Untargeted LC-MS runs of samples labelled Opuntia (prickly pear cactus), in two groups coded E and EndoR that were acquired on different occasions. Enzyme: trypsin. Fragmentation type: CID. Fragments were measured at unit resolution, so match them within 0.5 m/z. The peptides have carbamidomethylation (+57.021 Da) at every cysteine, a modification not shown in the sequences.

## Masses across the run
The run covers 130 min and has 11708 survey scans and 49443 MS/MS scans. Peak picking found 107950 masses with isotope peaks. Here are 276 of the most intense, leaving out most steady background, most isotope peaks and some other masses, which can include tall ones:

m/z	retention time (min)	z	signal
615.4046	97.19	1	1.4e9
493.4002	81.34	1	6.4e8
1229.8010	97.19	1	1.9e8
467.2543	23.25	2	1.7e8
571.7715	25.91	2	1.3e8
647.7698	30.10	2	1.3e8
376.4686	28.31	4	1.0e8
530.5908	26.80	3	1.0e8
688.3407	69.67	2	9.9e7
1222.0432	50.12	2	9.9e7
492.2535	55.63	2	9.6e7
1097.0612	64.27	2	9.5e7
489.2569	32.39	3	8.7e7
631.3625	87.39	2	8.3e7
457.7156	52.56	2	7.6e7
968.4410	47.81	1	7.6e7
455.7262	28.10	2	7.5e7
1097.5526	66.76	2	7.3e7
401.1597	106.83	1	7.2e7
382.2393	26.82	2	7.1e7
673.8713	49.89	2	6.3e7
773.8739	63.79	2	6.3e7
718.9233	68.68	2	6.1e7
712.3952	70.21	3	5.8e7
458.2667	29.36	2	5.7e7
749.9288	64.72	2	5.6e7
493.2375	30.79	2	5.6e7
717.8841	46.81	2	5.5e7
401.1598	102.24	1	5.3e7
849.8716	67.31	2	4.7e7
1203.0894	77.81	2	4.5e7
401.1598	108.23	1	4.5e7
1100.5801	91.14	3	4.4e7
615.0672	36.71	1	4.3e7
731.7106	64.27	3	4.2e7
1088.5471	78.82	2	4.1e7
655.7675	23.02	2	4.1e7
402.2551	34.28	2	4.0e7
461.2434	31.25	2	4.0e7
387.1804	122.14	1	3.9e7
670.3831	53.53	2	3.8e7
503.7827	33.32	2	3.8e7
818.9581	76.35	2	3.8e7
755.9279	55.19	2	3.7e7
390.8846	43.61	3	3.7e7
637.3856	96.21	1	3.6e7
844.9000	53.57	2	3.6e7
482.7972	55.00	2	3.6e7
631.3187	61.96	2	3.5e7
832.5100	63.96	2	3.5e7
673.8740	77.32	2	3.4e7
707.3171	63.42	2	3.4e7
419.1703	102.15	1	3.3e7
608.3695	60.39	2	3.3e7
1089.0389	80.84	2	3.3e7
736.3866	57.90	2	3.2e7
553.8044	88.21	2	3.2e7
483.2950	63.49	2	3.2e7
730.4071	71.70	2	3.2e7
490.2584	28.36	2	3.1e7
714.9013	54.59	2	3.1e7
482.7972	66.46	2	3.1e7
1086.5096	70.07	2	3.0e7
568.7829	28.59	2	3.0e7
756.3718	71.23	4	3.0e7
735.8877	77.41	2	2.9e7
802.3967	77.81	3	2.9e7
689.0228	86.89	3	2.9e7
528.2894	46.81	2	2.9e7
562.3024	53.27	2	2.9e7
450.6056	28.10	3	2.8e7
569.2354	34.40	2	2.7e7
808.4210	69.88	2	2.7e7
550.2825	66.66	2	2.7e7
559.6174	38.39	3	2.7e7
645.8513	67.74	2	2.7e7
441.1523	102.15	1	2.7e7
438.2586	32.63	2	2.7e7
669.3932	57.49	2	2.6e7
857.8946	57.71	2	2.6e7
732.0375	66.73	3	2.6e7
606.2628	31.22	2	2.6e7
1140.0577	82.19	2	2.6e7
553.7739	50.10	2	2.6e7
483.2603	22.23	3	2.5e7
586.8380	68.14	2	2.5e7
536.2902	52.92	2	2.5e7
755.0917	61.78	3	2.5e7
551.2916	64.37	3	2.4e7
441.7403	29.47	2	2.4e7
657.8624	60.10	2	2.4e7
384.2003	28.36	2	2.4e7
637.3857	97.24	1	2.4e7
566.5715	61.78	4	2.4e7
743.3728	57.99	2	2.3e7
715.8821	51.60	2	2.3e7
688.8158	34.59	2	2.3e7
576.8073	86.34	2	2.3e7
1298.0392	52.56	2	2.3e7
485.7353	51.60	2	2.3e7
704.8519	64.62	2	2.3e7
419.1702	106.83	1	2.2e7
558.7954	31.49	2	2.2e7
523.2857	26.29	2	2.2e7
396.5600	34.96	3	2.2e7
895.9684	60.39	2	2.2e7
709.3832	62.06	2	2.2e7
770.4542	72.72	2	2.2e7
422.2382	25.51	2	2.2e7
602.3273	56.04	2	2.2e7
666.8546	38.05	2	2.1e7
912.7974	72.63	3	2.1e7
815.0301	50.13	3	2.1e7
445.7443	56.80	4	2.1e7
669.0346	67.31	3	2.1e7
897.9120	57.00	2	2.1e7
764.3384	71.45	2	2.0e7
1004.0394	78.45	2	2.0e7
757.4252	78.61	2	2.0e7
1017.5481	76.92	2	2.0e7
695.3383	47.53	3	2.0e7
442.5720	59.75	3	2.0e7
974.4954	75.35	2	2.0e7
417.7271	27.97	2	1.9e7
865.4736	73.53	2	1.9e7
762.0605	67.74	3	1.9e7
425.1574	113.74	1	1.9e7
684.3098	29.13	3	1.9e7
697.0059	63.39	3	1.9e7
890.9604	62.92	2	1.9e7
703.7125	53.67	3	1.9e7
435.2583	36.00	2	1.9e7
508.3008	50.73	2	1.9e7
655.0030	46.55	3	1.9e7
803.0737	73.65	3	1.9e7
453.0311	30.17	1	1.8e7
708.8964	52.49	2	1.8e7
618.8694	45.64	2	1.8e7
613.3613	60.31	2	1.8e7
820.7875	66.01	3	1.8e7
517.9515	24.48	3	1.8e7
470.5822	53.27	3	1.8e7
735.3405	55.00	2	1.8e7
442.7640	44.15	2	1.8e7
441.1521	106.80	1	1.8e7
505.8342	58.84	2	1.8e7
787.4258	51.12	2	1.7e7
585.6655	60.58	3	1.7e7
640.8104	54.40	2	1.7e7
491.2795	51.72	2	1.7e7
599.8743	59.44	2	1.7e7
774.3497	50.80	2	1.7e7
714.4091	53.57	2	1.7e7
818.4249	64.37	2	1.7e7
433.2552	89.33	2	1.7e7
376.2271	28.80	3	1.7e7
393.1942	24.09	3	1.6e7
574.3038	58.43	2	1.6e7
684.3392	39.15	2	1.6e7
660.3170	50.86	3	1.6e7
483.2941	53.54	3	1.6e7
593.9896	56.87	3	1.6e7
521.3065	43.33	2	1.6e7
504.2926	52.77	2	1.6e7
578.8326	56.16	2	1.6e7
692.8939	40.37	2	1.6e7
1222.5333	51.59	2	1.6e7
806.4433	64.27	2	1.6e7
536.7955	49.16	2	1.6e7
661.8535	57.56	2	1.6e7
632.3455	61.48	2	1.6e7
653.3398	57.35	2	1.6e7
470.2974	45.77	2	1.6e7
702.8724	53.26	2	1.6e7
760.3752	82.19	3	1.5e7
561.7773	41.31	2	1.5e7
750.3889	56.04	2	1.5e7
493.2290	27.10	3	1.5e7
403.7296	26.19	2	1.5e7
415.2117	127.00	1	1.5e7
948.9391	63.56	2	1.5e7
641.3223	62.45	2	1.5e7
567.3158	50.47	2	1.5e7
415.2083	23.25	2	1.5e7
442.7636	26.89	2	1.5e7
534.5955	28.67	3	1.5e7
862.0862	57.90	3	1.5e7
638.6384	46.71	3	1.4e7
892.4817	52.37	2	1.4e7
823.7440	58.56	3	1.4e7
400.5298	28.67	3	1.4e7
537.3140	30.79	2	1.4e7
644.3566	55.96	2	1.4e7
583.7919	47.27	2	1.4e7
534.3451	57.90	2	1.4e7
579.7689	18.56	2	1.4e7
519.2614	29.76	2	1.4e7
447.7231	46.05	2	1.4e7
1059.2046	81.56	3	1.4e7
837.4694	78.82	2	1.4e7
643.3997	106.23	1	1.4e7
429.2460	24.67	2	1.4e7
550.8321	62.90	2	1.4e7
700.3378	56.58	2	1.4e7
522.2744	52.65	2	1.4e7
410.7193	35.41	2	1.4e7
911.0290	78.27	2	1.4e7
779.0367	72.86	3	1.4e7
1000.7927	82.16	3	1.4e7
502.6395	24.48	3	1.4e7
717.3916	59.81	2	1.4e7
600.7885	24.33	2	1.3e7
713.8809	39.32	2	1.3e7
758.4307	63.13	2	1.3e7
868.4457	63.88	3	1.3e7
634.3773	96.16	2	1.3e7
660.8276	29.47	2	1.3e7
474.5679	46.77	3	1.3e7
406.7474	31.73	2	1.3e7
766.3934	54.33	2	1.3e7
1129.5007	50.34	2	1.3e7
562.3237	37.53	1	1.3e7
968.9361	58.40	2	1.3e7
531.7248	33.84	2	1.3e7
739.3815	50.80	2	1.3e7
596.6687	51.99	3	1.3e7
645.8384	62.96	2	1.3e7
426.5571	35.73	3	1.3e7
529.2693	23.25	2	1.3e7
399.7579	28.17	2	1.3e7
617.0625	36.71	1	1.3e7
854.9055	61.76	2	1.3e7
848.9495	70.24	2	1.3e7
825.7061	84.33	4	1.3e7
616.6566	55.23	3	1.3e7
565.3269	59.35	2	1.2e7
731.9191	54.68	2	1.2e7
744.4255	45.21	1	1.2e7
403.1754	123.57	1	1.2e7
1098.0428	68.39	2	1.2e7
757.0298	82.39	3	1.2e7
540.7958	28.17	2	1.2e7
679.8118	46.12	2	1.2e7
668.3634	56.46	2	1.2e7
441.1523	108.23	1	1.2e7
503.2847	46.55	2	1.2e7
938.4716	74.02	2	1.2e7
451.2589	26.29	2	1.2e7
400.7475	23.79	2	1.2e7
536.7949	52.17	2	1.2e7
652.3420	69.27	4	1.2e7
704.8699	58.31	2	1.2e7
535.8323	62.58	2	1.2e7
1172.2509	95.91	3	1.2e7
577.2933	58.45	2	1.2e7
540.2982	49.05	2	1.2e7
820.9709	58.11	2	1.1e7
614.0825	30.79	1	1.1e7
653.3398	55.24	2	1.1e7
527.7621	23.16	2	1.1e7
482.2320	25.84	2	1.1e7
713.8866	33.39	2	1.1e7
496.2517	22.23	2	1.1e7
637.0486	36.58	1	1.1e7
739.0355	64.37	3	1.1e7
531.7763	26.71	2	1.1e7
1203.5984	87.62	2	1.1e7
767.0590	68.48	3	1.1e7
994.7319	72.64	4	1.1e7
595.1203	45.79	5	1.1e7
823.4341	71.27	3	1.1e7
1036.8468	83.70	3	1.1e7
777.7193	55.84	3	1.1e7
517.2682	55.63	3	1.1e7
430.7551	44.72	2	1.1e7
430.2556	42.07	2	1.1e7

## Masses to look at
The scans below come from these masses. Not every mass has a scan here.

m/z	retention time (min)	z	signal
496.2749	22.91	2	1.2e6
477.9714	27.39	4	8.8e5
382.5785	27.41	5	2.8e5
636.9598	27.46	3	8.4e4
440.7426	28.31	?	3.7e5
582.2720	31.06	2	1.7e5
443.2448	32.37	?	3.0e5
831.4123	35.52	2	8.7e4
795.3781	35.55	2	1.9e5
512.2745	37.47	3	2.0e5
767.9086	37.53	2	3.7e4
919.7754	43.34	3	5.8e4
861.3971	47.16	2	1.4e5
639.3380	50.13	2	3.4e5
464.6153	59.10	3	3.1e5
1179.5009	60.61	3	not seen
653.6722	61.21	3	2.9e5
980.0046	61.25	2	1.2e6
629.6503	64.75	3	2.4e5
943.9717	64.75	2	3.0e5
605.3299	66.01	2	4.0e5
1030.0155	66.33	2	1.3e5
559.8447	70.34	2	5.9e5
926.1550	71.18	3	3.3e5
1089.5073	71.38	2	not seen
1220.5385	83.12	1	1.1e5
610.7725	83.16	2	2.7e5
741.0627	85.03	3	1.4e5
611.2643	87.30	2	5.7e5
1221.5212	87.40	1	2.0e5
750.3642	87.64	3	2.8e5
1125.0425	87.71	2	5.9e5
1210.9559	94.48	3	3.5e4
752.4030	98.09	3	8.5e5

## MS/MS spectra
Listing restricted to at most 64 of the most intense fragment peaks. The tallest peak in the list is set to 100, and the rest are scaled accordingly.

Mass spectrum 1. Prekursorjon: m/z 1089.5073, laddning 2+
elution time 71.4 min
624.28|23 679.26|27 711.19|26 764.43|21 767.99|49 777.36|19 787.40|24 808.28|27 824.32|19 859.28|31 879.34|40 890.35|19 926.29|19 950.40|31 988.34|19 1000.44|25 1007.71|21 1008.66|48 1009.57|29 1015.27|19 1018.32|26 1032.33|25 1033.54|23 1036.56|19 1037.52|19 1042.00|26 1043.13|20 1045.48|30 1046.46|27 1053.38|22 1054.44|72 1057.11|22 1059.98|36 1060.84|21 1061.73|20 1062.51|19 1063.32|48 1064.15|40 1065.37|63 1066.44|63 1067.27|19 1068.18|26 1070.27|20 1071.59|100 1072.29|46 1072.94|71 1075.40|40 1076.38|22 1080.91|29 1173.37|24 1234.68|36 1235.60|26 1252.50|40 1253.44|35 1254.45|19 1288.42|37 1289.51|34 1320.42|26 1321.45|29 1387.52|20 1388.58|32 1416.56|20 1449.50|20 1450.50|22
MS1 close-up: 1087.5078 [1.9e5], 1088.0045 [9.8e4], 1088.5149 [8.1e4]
Fragment assignments: y5 = 624.28 | y6 = 787.40 | y15++ = 879.34 | b7 = 890.35 | b8-NH3 = 988.34 | y10 or b10-H2O = 1173.37 | y11 = 1288.42 | y11 iso1 = 1289.51 | b11 = 1320.42 | y12 = 1387.52
Peptide call: CFLELQVDGEEAYTTFQK
Posterior probability: 90%

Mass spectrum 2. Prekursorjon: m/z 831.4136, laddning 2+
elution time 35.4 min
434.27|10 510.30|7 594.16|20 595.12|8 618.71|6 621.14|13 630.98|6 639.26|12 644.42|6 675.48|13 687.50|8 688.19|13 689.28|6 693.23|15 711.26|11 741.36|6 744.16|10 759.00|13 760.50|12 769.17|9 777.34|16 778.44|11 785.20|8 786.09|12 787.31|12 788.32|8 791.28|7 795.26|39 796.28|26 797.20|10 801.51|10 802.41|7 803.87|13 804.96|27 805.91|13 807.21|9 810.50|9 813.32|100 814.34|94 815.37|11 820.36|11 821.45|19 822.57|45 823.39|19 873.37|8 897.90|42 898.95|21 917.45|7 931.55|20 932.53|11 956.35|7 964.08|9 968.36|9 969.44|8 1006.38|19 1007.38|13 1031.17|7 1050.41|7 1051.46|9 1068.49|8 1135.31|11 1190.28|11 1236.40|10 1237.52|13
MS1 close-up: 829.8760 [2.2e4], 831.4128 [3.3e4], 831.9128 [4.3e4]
Fragment assignments: y4 = 434.27 | b5-NH3 = 510.30 | y5 = 594.16 | y5 iso1 = 595.12 | y11++ = 618.71 | b6-NH3 = 639.26 | y12++ = 675.48 | y6 = 693.23 | y7 = 821.45 | prec-H2O++ = 822.57 | y9 = 1006.38 | y9 iso1 = 1007.38 | b10-H2O = 1050.41 | b10-NH3 = 1051.46 | b10 = 1068.49 | y10 = 1135.31 | y11 = 1236.40
Peptide call: QLALTEGQQVCGETK
Posterior probability: 99%

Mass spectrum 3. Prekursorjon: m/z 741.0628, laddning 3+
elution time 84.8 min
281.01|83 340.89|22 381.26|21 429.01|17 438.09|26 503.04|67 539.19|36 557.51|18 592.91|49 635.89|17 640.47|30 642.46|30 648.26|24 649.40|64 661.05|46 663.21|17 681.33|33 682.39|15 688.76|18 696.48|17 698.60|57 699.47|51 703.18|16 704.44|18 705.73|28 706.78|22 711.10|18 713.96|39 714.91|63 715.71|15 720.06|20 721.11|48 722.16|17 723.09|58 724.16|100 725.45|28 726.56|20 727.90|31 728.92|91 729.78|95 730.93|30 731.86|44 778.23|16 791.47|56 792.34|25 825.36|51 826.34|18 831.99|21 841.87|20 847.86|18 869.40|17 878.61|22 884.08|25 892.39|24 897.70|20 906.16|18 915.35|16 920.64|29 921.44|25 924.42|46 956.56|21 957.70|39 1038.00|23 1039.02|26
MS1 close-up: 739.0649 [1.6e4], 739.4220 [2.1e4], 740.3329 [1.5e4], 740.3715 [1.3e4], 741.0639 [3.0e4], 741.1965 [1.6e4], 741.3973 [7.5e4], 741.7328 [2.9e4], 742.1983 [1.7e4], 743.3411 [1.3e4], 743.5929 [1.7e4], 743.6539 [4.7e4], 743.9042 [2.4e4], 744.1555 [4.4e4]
Fragment assignments: y3 = 381.26 | y4 = 438.09 | y5 = 539.19 | b9++ = 557.51 | b10++ = 592.91 | y6 = 640.47 | b11++ = 649.40 | b14++ = 791.47 | y8 = 825.36 | y8 iso1 = 826.34 | b15++ = 841.87 | b16++ = 892.39 | y9 = 924.42 | b18++ or a8 = 956.56 | b19++ = 1038.00
Peptide call: IRTEEELIEAIVNATTGAYK
Posterior probability: 99%

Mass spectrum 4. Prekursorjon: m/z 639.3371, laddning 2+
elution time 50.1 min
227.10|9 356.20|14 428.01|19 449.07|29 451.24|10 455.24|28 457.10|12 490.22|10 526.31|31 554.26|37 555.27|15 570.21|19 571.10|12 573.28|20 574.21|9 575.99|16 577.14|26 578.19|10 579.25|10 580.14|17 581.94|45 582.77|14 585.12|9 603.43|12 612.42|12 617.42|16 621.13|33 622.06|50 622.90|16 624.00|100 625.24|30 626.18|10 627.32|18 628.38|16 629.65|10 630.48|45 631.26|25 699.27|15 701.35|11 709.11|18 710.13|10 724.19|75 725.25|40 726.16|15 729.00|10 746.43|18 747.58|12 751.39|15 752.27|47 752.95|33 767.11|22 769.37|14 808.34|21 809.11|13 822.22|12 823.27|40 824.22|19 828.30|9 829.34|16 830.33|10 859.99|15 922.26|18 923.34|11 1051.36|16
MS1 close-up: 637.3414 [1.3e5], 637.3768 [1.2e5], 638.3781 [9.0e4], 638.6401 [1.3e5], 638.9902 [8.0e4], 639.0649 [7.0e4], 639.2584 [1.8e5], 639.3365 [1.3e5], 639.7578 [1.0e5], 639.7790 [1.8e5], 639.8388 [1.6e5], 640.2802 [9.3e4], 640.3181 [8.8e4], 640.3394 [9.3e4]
Fragment assignments: b2 = 227.10 | b3 = 356.20 | y3 = 449.07 | b4 = 455.24 | y8++ = 526.31 | b5 = 554.26 | b5 iso1 = 555.27 | y4 = 577.14 | y4 iso1 = 578.19 | prec-H2O++ = 630.48 | b6 = 701.35 | y5 = 724.19 | y5 iso1 = 725.25 | y6 = 823.27 | y6 iso1 = 824.22 | b7 = 829.34 | b7 iso1 = 830.33 | y7 = 922.26 | y7 iso1 = 923.34 | y8 = 1051.36
Peptide call: LIEVVFQNCR
Posterior probability: 99%

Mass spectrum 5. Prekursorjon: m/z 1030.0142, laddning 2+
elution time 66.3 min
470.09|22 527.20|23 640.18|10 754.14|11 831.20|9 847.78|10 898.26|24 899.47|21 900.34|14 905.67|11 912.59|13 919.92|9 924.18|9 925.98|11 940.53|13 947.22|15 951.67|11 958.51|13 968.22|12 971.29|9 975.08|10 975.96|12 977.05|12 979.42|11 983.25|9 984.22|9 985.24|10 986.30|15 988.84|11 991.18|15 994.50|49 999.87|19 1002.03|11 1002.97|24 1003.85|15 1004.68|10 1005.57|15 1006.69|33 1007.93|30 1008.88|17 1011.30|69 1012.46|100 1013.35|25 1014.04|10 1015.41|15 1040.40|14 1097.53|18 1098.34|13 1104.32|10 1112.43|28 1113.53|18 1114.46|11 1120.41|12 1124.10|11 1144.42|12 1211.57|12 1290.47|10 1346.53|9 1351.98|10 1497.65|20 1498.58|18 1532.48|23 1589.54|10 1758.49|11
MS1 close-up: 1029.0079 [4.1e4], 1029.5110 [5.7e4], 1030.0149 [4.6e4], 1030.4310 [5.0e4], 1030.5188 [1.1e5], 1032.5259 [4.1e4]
Fragment assignments: y4 = 470.09 | y5 = 527.20 | y6 = 640.18 | b8-NH3 = 831.20 | y8 = 898.26 | b9 = 947.22 | y9 = 1011.30 | y10 = 1112.43 | y10 iso1 = 1113.53 | b11-NH3 = 1144.42 | y11 = 1211.57 | b12 = 1290.47 | y14 = 1497.65 | y14 iso1 = 1498.58 | b14 = 1532.48 | b15 = 1589.54
Peptide call: FSDVLGDNVTIEEIGPPEK
Posterior probability: 99%

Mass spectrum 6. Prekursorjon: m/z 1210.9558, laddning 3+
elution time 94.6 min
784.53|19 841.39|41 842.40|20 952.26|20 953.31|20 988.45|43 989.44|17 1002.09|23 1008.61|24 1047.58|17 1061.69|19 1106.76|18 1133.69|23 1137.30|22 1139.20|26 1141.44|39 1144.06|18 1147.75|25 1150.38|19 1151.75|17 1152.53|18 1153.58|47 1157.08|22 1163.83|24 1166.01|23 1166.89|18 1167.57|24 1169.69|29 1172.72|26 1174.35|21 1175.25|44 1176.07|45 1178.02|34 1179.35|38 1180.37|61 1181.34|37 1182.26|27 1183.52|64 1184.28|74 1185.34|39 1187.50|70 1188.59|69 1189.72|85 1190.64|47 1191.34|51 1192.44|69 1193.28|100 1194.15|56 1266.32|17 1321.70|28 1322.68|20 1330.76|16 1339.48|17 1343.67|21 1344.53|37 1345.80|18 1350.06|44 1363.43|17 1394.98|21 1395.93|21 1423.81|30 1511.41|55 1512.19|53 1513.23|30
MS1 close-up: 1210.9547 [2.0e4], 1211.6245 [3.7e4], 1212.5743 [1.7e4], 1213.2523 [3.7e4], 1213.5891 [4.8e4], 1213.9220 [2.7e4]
Fragment assignments: y7 = 784.53 | y8 = 841.39 | y8 iso1 = 842.40 | y9 = 988.45 | y9 iso1 = 989.44 | b23++ = 1321.70 | y12 = 1345.80 | b25++ = 1423.81 | y27++ = 1511.41
Peptide call: GYFIQPTVFSDVKDDM[Oxidation]LIAQDEIFGPVQSILK as its M+1 isotope
Posterior probability: 60%

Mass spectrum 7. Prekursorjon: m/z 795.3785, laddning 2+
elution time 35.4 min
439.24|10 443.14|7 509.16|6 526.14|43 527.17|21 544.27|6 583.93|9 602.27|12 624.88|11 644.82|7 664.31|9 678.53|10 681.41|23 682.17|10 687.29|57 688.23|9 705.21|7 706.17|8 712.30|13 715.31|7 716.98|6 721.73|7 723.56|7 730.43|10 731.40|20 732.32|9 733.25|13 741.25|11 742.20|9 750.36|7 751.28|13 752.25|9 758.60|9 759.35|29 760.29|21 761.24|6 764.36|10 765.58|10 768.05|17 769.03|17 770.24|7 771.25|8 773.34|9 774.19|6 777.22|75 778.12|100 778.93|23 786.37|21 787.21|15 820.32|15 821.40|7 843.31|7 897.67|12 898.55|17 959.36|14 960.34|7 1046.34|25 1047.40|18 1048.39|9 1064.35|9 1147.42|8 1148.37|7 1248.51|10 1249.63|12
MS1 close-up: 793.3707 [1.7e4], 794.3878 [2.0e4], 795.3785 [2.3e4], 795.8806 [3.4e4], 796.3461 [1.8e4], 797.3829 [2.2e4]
Fragment assignments: y3 = 439.24 | b4 = 443.14 | y4-NH3 = 509.16 | y4 = 526.14 | b5 = 544.27 | y11++ = 624.88 | y12++ = 681.41 | y6 = 712.30 | b7-H2O = 773.34 | prec-H2O++ = 786.37 | y8 = 959.36 | y8 iso1 = 960.34 | y9 = 1046.34 | y9 iso1 = 1047.40 | b10 = 1064.35 | y10 = 1147.42 | y10 iso1 = 1148.37 | y11 = 1248.51
Peptide call: VEITTSCSSVSYTR
Posterior probability: 99%

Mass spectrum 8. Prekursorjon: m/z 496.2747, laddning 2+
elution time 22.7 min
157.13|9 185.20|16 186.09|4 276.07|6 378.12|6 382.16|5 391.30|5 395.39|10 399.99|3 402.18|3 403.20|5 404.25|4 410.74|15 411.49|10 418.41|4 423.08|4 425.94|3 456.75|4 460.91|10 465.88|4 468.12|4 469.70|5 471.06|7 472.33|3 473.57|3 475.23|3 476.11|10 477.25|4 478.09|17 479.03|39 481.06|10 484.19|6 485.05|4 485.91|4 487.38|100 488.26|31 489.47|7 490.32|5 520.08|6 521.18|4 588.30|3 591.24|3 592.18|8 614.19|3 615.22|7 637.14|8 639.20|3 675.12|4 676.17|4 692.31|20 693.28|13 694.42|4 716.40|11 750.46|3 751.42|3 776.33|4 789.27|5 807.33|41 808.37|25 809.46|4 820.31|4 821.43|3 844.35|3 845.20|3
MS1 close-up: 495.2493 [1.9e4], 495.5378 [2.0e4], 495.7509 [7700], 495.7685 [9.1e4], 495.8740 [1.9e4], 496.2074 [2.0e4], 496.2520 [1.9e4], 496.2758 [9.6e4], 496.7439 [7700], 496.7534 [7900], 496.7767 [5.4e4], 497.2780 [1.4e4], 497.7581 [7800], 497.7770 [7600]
Fragment assignments: a2 = 157.13 | b2 = 185.20 | y4 = 378.12 | b5-H2O = 382.16 | y10++ = 460.91 | y5 = 479.03 | prec-H2O++ = 487.38 | y6 = 592.18 | b7 = 614.19 | y7 = 693.28 | y7 iso1 = 694.42 | y9-H2O = 789.27 | y9 = 807.33 | y9 iso1 = 808.37
Peptide call: ALGGTITGSSK
Posterior probability: 99%

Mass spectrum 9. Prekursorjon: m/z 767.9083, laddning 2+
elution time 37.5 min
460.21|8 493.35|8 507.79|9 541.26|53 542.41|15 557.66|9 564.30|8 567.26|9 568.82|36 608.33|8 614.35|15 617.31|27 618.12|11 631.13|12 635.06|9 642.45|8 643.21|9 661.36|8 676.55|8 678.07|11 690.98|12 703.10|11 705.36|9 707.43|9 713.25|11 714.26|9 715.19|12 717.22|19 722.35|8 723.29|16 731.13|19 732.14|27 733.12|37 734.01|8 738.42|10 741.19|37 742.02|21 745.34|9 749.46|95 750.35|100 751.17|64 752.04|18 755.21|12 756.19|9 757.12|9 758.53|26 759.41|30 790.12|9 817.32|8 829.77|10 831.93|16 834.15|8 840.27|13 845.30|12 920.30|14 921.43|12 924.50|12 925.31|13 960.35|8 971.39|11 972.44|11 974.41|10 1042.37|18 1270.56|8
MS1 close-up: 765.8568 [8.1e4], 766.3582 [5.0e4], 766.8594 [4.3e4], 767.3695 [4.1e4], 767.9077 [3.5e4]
Fragment assignments: y4 = 460.21 | b4 = 493.35 | b5 = 564.30 | b6-H2O = 617.31 | b6-H2O iso1 = 618.12 | b8-NH3 = 817.32 | b8 = 834.15 | y10 = 971.39 | y11 = 1042.37
Peptide call: HQNIAAAQAVADAVR
Posterior probability: 98%

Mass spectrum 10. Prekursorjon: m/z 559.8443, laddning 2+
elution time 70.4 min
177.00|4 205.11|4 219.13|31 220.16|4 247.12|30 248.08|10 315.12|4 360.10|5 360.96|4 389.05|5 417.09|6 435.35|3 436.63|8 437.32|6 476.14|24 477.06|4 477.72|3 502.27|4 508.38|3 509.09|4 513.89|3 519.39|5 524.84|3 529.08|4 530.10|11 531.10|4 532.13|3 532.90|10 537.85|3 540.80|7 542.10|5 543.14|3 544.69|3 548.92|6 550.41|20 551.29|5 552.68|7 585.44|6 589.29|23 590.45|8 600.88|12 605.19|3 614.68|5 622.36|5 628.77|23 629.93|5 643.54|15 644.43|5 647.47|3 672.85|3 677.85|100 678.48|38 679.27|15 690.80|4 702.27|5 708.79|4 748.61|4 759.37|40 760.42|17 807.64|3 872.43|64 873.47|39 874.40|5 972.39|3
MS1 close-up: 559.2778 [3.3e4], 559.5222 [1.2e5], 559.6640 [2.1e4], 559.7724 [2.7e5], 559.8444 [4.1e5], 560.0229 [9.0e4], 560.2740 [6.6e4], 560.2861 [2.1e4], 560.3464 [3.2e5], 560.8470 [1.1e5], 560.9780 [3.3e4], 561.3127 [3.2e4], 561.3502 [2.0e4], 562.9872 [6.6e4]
Fragment assignments: a2 = 219.13 | b2 = 247.12 | b3 = 360.10 | b4 = 417.09 | y4 = 476.14 | y4 iso1 = 477.06 | b5 = 530.10 | b5 iso1 = 531.10 | prec-H2O++ = 550.41 | y5 = 589.29 | y5 iso1 = 590.45 | b6 = 643.54 | b6 iso1 = 644.43 | y7 = 759.37 | y7 iso1 = 760.42 | y8 = 872.43 | y8 iso1 = 873.47 | b9 = 972.39
Peptide call: FVIGILSLEK
Posterior probability: 99%

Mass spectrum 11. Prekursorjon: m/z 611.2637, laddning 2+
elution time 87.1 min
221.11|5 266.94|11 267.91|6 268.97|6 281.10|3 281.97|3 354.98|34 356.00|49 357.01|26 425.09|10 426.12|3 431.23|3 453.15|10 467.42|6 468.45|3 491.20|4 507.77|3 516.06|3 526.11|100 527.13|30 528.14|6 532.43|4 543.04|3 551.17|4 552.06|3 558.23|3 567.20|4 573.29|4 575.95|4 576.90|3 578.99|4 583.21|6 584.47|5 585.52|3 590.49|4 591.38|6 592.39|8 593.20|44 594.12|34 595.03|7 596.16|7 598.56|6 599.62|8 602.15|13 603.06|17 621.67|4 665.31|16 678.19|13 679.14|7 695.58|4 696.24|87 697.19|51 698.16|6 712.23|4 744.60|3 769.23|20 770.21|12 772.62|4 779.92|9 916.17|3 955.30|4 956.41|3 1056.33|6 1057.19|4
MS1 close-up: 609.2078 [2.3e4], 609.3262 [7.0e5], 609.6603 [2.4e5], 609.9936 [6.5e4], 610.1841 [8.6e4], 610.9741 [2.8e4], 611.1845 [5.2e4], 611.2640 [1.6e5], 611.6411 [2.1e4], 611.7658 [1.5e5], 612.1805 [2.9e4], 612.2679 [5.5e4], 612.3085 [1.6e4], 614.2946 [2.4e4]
Fragment assignments: y2 = 266.94 | a4 = 425.09 | b4 = 453.15 | y5 = 526.11 | y5 iso1 = 527.13 | prec-H2O++ = 602.15 | b6-H2O = 678.19 | b6-H2O iso1 = 679.14 | b6 = 696.24 | b6 iso1 = 697.19 | y6 = 712.23 | y7 = 769.23 | y7 iso1 = 770.21 | b9 = 955.30 | b10 = 1056.33 | b10 iso1 = 1057.19
Peptide call: ASFFGWN[Deamidated]GSTF
Posterior probability: 85%

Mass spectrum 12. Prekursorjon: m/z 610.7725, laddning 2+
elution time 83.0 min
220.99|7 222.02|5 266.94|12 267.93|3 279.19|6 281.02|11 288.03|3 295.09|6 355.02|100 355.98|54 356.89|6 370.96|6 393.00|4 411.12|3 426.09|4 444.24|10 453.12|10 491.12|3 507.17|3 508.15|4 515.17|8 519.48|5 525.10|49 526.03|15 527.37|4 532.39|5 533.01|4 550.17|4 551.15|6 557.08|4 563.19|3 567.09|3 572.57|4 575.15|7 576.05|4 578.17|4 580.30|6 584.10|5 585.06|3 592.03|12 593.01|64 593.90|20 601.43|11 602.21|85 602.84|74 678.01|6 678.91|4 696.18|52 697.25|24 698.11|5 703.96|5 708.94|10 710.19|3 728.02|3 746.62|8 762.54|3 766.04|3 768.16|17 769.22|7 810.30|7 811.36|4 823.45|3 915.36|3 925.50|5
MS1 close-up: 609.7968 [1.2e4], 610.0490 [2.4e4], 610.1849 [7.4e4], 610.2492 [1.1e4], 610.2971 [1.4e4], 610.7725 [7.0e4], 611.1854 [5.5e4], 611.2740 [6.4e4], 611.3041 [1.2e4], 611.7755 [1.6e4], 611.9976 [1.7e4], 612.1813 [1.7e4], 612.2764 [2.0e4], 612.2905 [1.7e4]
Compared with scan 11, this peptide measures about 0.98 Da lighter. Recurring here: scan 11's b4, b6 and y2.
Fragment assignments: y2 = 266.94 | b3-H2O = 288.03 | y4 = 411.12 | b4 = 453.12 | y5-H2O = 507.17 | y5-NH3 = 508.15 | y5 = 525.10 | y5 iso1 = 526.03 | prec-H2O++ = 601.43 | b6 = 696.18 | b6 iso1 = 697.25 | y7 = 768.16 | y7 iso1 = 769.22 | b7 = 810.30 | b7 iso1 = 811.36 | y8 = 915.36
Peptide call: ASFFGWNGSTF
Posterior probability: 98%

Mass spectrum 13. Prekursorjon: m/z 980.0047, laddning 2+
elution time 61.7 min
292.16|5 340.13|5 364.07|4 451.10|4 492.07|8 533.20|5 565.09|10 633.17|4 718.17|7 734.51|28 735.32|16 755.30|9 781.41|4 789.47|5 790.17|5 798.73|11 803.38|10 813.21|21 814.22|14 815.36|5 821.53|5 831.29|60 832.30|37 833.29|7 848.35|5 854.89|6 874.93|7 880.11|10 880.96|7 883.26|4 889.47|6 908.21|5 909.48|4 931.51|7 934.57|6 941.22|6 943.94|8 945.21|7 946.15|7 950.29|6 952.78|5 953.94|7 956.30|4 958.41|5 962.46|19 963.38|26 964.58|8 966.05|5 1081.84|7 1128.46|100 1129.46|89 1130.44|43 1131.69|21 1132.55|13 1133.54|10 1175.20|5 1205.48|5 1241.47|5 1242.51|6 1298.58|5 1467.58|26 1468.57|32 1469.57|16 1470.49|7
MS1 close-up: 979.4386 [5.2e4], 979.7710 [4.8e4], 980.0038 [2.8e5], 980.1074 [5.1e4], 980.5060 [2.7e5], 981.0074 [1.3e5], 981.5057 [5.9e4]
Fragment assignments: b3 = 364.07 | b4 = 492.07 | y5 = 533.20 | y10++ = 565.09 | b6 = 718.17 | y13++ = 734.51 | y14++ = 798.73 | a7 = 803.38 | b7-H2O = 813.21 | b7 = 831.29 | b7 iso1 = 832.30 | y15++ = 880.11 | y10 = 1128.46 | y10 iso1 = 1129.46 | y11 = 1241.47 | b11 = 1298.58 | y13 = 1467.58
Peptide call: SLYQPELPPCLQGTTVR
Posterior probability: 98%

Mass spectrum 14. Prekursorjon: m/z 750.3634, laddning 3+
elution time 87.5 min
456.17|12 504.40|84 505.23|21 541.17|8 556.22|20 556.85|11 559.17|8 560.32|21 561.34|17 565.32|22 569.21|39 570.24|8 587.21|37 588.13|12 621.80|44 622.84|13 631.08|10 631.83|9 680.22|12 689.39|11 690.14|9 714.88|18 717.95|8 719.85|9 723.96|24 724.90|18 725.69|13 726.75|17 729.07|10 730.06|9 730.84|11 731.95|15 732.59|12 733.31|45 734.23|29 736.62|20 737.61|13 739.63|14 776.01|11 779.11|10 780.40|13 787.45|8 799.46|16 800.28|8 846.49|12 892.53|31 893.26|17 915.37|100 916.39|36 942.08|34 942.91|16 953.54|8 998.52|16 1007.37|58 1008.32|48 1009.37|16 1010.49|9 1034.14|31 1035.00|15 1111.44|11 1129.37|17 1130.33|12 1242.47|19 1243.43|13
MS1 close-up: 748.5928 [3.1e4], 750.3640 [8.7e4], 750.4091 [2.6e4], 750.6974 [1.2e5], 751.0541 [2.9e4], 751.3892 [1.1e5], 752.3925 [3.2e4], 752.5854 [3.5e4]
Fragment assignments: y8++ = 504.40 | y4 or b11++ = 565.32 | b12++ = 621.80 | y5 = 680.22 | y6 = 779.11 | y7-NH3 = 893.26 | y8 = 1007.37 | b11 = 1129.37 | b11 iso1 = 1130.33 | b12 = 1242.47 | b12 iso1 = 1243.43
Peptide call: SDAQGEVIESLLPMVDNFER
Posterior probability: 90%

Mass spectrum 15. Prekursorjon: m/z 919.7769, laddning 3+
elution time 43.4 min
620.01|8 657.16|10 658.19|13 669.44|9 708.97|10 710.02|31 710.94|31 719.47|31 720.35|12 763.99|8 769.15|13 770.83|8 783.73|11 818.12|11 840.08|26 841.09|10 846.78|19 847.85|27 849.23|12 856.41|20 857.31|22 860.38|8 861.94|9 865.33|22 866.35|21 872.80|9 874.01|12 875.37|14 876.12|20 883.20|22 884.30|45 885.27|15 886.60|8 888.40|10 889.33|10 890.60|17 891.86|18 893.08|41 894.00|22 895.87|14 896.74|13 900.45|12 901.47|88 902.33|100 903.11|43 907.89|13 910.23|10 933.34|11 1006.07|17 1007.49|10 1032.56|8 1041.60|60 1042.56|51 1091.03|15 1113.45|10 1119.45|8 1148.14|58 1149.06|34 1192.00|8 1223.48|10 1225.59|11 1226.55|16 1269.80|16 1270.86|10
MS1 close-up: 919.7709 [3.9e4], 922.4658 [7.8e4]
Fragment assignments: b14++ = 708.97 | y13++ = 719.47 | y14++ = 783.73 | y8 = 856.41 | b9 = 860.38 | y18++ = 1006.07 | y19++ = 1041.60 | y20++ = 1091.03 | b21++ = 1113.45 | y21++ = 1148.14 | y24++ = 1269.80
Peptide call: SMSGVNVANDTDQPKQDLPEVSPEAK as its M+1 isotope
Posterior probability: 99%

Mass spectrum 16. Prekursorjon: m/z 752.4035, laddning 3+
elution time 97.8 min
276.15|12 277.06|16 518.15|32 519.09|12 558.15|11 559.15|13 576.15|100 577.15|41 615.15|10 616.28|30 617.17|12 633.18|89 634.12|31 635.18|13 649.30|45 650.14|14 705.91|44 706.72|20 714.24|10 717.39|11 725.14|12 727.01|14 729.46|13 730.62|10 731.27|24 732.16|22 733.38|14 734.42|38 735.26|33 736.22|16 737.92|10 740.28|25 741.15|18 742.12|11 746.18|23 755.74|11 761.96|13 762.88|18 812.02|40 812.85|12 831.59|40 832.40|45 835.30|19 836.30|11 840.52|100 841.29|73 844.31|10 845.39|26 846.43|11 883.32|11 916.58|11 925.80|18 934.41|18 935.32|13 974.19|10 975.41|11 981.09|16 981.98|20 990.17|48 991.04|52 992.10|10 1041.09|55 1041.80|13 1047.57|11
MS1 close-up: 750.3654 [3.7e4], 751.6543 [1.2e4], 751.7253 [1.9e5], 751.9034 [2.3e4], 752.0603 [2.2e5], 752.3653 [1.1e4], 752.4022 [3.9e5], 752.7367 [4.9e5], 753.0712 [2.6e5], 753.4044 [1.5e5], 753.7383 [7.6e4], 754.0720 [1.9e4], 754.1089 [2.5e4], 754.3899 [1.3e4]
Fragment assignments: none made
Peptide call: unassigned

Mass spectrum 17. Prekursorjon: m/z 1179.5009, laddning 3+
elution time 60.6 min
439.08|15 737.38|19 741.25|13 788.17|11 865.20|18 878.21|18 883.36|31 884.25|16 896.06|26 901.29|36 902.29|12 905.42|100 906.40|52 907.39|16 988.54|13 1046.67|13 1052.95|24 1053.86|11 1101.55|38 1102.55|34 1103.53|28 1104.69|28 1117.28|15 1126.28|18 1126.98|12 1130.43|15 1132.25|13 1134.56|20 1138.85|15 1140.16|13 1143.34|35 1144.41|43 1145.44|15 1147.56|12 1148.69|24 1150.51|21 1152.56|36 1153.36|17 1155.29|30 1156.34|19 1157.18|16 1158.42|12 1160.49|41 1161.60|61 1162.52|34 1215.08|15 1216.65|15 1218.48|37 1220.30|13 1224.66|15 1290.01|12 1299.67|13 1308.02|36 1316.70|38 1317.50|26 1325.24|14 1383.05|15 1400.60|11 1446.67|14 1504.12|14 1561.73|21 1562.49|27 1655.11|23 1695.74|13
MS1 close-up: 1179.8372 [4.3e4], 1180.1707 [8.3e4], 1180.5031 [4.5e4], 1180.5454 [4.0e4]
Fragment assignments: y7 = 737.38 | y24+++ = 883.36 | y9 = 905.42 | y9 iso1 = 906.40 | b16++ = 988.54 | y19++ = 1052.95 | y11 = 1101.55 | y21++ = 1160.49 | y12 = 1216.65 | b10 or b20++ = 1218.48 | y22++ = 1224.66 | b22++ = 1316.70 | b24++ = 1400.60 | y14 or y26++ = 1446.67 | y27++ = 1504.12 | y15 or y28++ = 1561.73 | b27++ = 1562.49 | y29++ = 1655.11 | b30++ = 1695.74
Peptide call: NNWDDEDAEEDVKDNWDDDDPVPAPEPAPVK
Posterior probability: 99%

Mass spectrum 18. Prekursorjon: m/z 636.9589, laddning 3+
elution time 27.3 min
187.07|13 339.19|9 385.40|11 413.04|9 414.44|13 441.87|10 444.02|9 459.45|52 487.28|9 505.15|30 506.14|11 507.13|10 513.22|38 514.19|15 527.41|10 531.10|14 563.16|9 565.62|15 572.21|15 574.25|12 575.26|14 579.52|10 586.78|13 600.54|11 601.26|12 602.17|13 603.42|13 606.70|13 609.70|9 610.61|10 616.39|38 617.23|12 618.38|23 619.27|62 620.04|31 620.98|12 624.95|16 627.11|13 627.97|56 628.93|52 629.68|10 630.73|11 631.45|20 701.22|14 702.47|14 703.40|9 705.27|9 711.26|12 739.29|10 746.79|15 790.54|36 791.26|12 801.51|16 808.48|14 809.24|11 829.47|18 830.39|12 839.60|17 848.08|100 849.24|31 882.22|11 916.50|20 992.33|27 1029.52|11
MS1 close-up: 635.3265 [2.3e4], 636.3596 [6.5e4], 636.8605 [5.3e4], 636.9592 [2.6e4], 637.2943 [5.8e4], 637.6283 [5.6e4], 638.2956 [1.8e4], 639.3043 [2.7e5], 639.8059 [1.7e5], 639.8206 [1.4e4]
Fragment assignments: a2 = 187.07 | y7++ = 459.45 | y4 = 505.15 | y4 iso1 = 506.14 | y13+++ = 527.41 | y9++ = 574.25 | y15+++ = 603.42 | y11++ = 711.26 | y12++ = 746.79 | y13++ = 790.54 | b14++ = 808.48 | y14++ = 848.08 | b9 = 992.33
Peptide call: TLDSAHHDDFHQPNFK
Posterior probability: 99%

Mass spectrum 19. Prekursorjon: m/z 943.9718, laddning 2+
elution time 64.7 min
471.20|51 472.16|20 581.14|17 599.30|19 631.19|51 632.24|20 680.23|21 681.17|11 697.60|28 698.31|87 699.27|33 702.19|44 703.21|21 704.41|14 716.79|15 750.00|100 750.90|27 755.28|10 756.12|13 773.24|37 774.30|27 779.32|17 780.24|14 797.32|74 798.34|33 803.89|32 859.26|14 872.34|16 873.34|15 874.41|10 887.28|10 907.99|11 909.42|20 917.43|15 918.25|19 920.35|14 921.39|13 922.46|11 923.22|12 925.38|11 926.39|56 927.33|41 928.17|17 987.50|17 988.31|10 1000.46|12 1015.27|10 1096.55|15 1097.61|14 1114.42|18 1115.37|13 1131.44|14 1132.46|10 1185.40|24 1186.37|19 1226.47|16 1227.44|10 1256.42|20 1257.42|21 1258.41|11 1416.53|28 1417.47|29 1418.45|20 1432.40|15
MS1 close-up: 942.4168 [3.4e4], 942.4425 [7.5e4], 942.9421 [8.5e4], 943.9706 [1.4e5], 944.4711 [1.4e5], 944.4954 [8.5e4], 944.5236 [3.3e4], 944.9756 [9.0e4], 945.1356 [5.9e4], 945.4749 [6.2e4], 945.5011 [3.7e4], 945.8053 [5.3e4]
Fragment assignments: y4 = 471.20 | y4 iso1 = 472.16 | y5 = 631.19 | y5 iso1 = 632.24 | y6 = 702.19 | y6 iso1 = 703.21 | y7-H2O = 755.28 | y7 = 773.24 | a8 = 859.26 | y8 = 872.34 | b8 = 887.28 | y9 = 1000.46 | b9 = 1015.27 | b10 = 1114.42 | b10 iso1 = 1115.37 | y10 = 1131.44 | y10 iso1 = 1132.46 | b11 = 1185.40 | b11 iso1 = 1186.37 | b12 = 1256.42 | b13 = 1416.53 | b13 iso1 = 1417.47
Peptide call: ELVDDLAMQVAACPQVK
Posterior probability: 90%

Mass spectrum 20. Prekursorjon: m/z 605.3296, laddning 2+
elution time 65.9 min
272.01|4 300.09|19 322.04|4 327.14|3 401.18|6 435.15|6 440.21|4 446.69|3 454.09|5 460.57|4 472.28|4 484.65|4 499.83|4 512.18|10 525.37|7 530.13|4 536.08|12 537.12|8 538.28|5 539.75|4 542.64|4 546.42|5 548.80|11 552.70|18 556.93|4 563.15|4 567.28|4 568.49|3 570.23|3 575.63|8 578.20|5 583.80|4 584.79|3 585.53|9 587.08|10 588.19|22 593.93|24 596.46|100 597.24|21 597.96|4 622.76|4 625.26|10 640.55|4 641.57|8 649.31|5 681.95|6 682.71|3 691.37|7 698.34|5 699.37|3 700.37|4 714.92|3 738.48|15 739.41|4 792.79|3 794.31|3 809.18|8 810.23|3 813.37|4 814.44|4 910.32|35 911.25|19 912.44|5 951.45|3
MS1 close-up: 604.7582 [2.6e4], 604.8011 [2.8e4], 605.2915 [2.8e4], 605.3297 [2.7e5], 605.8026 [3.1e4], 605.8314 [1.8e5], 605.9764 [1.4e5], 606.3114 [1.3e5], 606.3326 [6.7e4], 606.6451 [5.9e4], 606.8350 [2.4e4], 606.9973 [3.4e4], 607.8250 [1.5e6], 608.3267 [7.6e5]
Fragment assignments: b2 = 300.09 | b3 = 401.18 | b4-H2O = 454.09 | b4 = 472.28 | y4 = 512.18 | y9++ = 548.80 | b5-H2O = 567.28 | prec-H2O++ = 596.46 | y5 = 625.26 | b6 = 698.34 | b6 iso1 = 699.37 | y6 = 738.48 | y6 iso1 = 739.41 | b7 = 813.37 | y8 = 910.32 | y8 iso1 = 911.25
Peptide call: LWTALLDSYK
Posterior probability: 99%

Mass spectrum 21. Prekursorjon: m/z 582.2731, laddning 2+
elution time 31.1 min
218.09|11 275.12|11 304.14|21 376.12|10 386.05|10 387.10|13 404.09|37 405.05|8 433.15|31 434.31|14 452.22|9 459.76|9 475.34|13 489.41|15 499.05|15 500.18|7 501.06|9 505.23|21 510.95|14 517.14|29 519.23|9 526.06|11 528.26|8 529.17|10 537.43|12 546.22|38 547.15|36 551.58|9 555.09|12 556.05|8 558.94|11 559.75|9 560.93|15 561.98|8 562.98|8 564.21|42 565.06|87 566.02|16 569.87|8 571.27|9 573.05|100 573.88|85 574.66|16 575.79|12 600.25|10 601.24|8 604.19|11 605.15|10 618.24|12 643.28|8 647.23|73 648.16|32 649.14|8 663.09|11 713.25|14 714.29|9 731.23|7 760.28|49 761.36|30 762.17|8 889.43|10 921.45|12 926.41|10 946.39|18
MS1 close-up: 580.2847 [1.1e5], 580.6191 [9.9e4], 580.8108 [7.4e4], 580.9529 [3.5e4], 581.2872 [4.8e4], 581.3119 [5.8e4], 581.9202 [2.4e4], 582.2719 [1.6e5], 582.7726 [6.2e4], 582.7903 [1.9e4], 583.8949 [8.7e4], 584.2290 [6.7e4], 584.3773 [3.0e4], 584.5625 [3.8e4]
Fragment assignments: b2 = 218.09 | b3 = 275.12 | y2 = 304.14 | a4 = 376.12 | b4-H2O = 386.05 | b4 = 404.09 | b4 iso1 = 405.05 | y3 = 433.15 | b5-H2O = 499.05 | b5 = 517.14 | y4-H2O = 528.26 | y4-NH3 = 529.17 | y4 = 546.22 | prec-H2O++ = 573.05 | b6-H2O = 600.25 | b6 = 618.24 | y5 = 647.23 | y5 iso1 = 648.16 | b7-H2O = 713.25 | b7 = 731.23 | y6 = 760.28 | y6 iso1 = 761.36 | y7 = 889.43 | y8 = 946.39
Peptide call: CGGELTLEER
Posterior probability: 99%

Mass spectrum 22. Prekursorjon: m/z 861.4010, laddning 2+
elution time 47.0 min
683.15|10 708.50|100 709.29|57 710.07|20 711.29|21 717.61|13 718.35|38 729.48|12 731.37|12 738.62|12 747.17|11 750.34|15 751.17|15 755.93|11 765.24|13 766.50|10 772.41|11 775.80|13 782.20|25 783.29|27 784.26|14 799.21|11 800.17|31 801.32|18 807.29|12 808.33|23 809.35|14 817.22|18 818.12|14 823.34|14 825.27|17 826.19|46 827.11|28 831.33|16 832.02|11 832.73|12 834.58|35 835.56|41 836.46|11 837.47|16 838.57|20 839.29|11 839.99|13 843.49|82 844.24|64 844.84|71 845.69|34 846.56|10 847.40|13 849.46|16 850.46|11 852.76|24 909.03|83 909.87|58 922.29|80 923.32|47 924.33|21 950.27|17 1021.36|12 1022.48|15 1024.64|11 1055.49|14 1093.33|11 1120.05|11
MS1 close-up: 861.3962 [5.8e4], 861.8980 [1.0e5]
Fragment assignments: b7-H2O = 683.15 | b8-H2O = 782.20 | b8 = 800.17 | b8 iso1 = 801.32 | y7 = 825.27 | y8 = 922.29 | y8 iso1 = 923.32 | y9 = 1021.36
Peptide call: LDATANDVPDDSFDVK
Posterior probability: 90%

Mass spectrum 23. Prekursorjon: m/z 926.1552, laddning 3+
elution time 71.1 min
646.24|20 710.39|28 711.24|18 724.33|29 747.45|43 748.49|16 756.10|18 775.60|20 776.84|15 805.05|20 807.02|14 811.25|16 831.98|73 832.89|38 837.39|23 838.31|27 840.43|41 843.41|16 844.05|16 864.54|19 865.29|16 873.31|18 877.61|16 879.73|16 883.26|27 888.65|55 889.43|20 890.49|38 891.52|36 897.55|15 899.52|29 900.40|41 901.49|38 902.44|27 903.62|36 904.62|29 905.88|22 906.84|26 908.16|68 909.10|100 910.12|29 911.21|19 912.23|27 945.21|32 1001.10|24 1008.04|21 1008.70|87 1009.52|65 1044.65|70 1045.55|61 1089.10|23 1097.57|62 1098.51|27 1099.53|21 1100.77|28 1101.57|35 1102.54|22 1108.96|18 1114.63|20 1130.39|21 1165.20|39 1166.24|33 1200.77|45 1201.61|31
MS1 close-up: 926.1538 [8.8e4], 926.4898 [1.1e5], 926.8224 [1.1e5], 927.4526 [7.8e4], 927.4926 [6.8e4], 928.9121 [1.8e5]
Fragment assignments: y12++ = 710.39 | y14++ = 831.98 | y7 = 840.43 | y15++ or b8 = 888.65 | y16++ = 945.21 | y18++ = 1044.65 | b19++ = 1097.57 | y19++ = 1101.57 | b10 = 1114.63 | y20++ = 1165.20 | y21++ = 1200.77
Peptide call: FTQAQLAQLINEKPQIIQEYESGK
Posterior probability: 99%

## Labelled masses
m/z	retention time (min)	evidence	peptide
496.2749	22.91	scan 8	ALGGTITGSSK
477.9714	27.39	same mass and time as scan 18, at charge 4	TLDSAHHDDFHQPNFK
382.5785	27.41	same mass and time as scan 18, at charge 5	TLDSAHHDDFHQPNFK
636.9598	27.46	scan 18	TLDSAHHDDFHQPNFK
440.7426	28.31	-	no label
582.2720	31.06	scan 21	CGGELTLEER
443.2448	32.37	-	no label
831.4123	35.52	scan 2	QLALTEGQQVCGETK
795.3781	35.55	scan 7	VEITTSCSSVSYTR
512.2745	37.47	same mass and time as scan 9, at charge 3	HQNIAAAQAVADAVR
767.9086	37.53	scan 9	HQNIAAAQAVADAVR
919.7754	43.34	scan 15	SMSGVNVANDTDQPKQDLPEVSPEAK as its M+1 isotope
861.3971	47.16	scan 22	LDATANDVPDDSFDVK
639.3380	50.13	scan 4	LIEVVFQNCR
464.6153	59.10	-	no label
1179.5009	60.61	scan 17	NNWDDEDAEEDVKDNWDDDDPVPAPEPAPVK
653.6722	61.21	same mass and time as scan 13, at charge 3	SLYQPELPPCLQGTTVR
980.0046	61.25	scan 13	SLYQPELPPCLQGTTVR
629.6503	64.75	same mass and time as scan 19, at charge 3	ELVDDLAMQVAACPQVK
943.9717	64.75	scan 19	ELVDDLAMQVAACPQVK
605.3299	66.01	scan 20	LWTALLDSYK
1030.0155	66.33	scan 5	FSDVLGDNVTIEEIGPPEK
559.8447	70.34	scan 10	FVIGILSLEK
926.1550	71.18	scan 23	FTQAQLAQLINEKPQIIQEYESGK
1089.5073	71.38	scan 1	CFLELQVDGEEAYTTFQK
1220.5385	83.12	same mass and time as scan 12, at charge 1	ASFFGWNGSTF
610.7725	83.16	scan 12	ASFFGWNGSTF
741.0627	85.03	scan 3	IRTEEELIEAIVNATTGAYK
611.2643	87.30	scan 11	ASFFGWN[Deamidated]GSTF
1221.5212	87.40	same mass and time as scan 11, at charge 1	ASFFGWN[Deamidated]GSTF
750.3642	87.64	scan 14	SDAQGEVIESLLPMVDNFER
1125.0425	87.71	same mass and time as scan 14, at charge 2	SDAQGEVIESLLPMVDNFER
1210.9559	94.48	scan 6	GYFIQPTVFSDVKDDM[Oxidation]LIAQDEIFGPVQSILK as its M+1 isotope (uncertain)
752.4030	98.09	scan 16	no label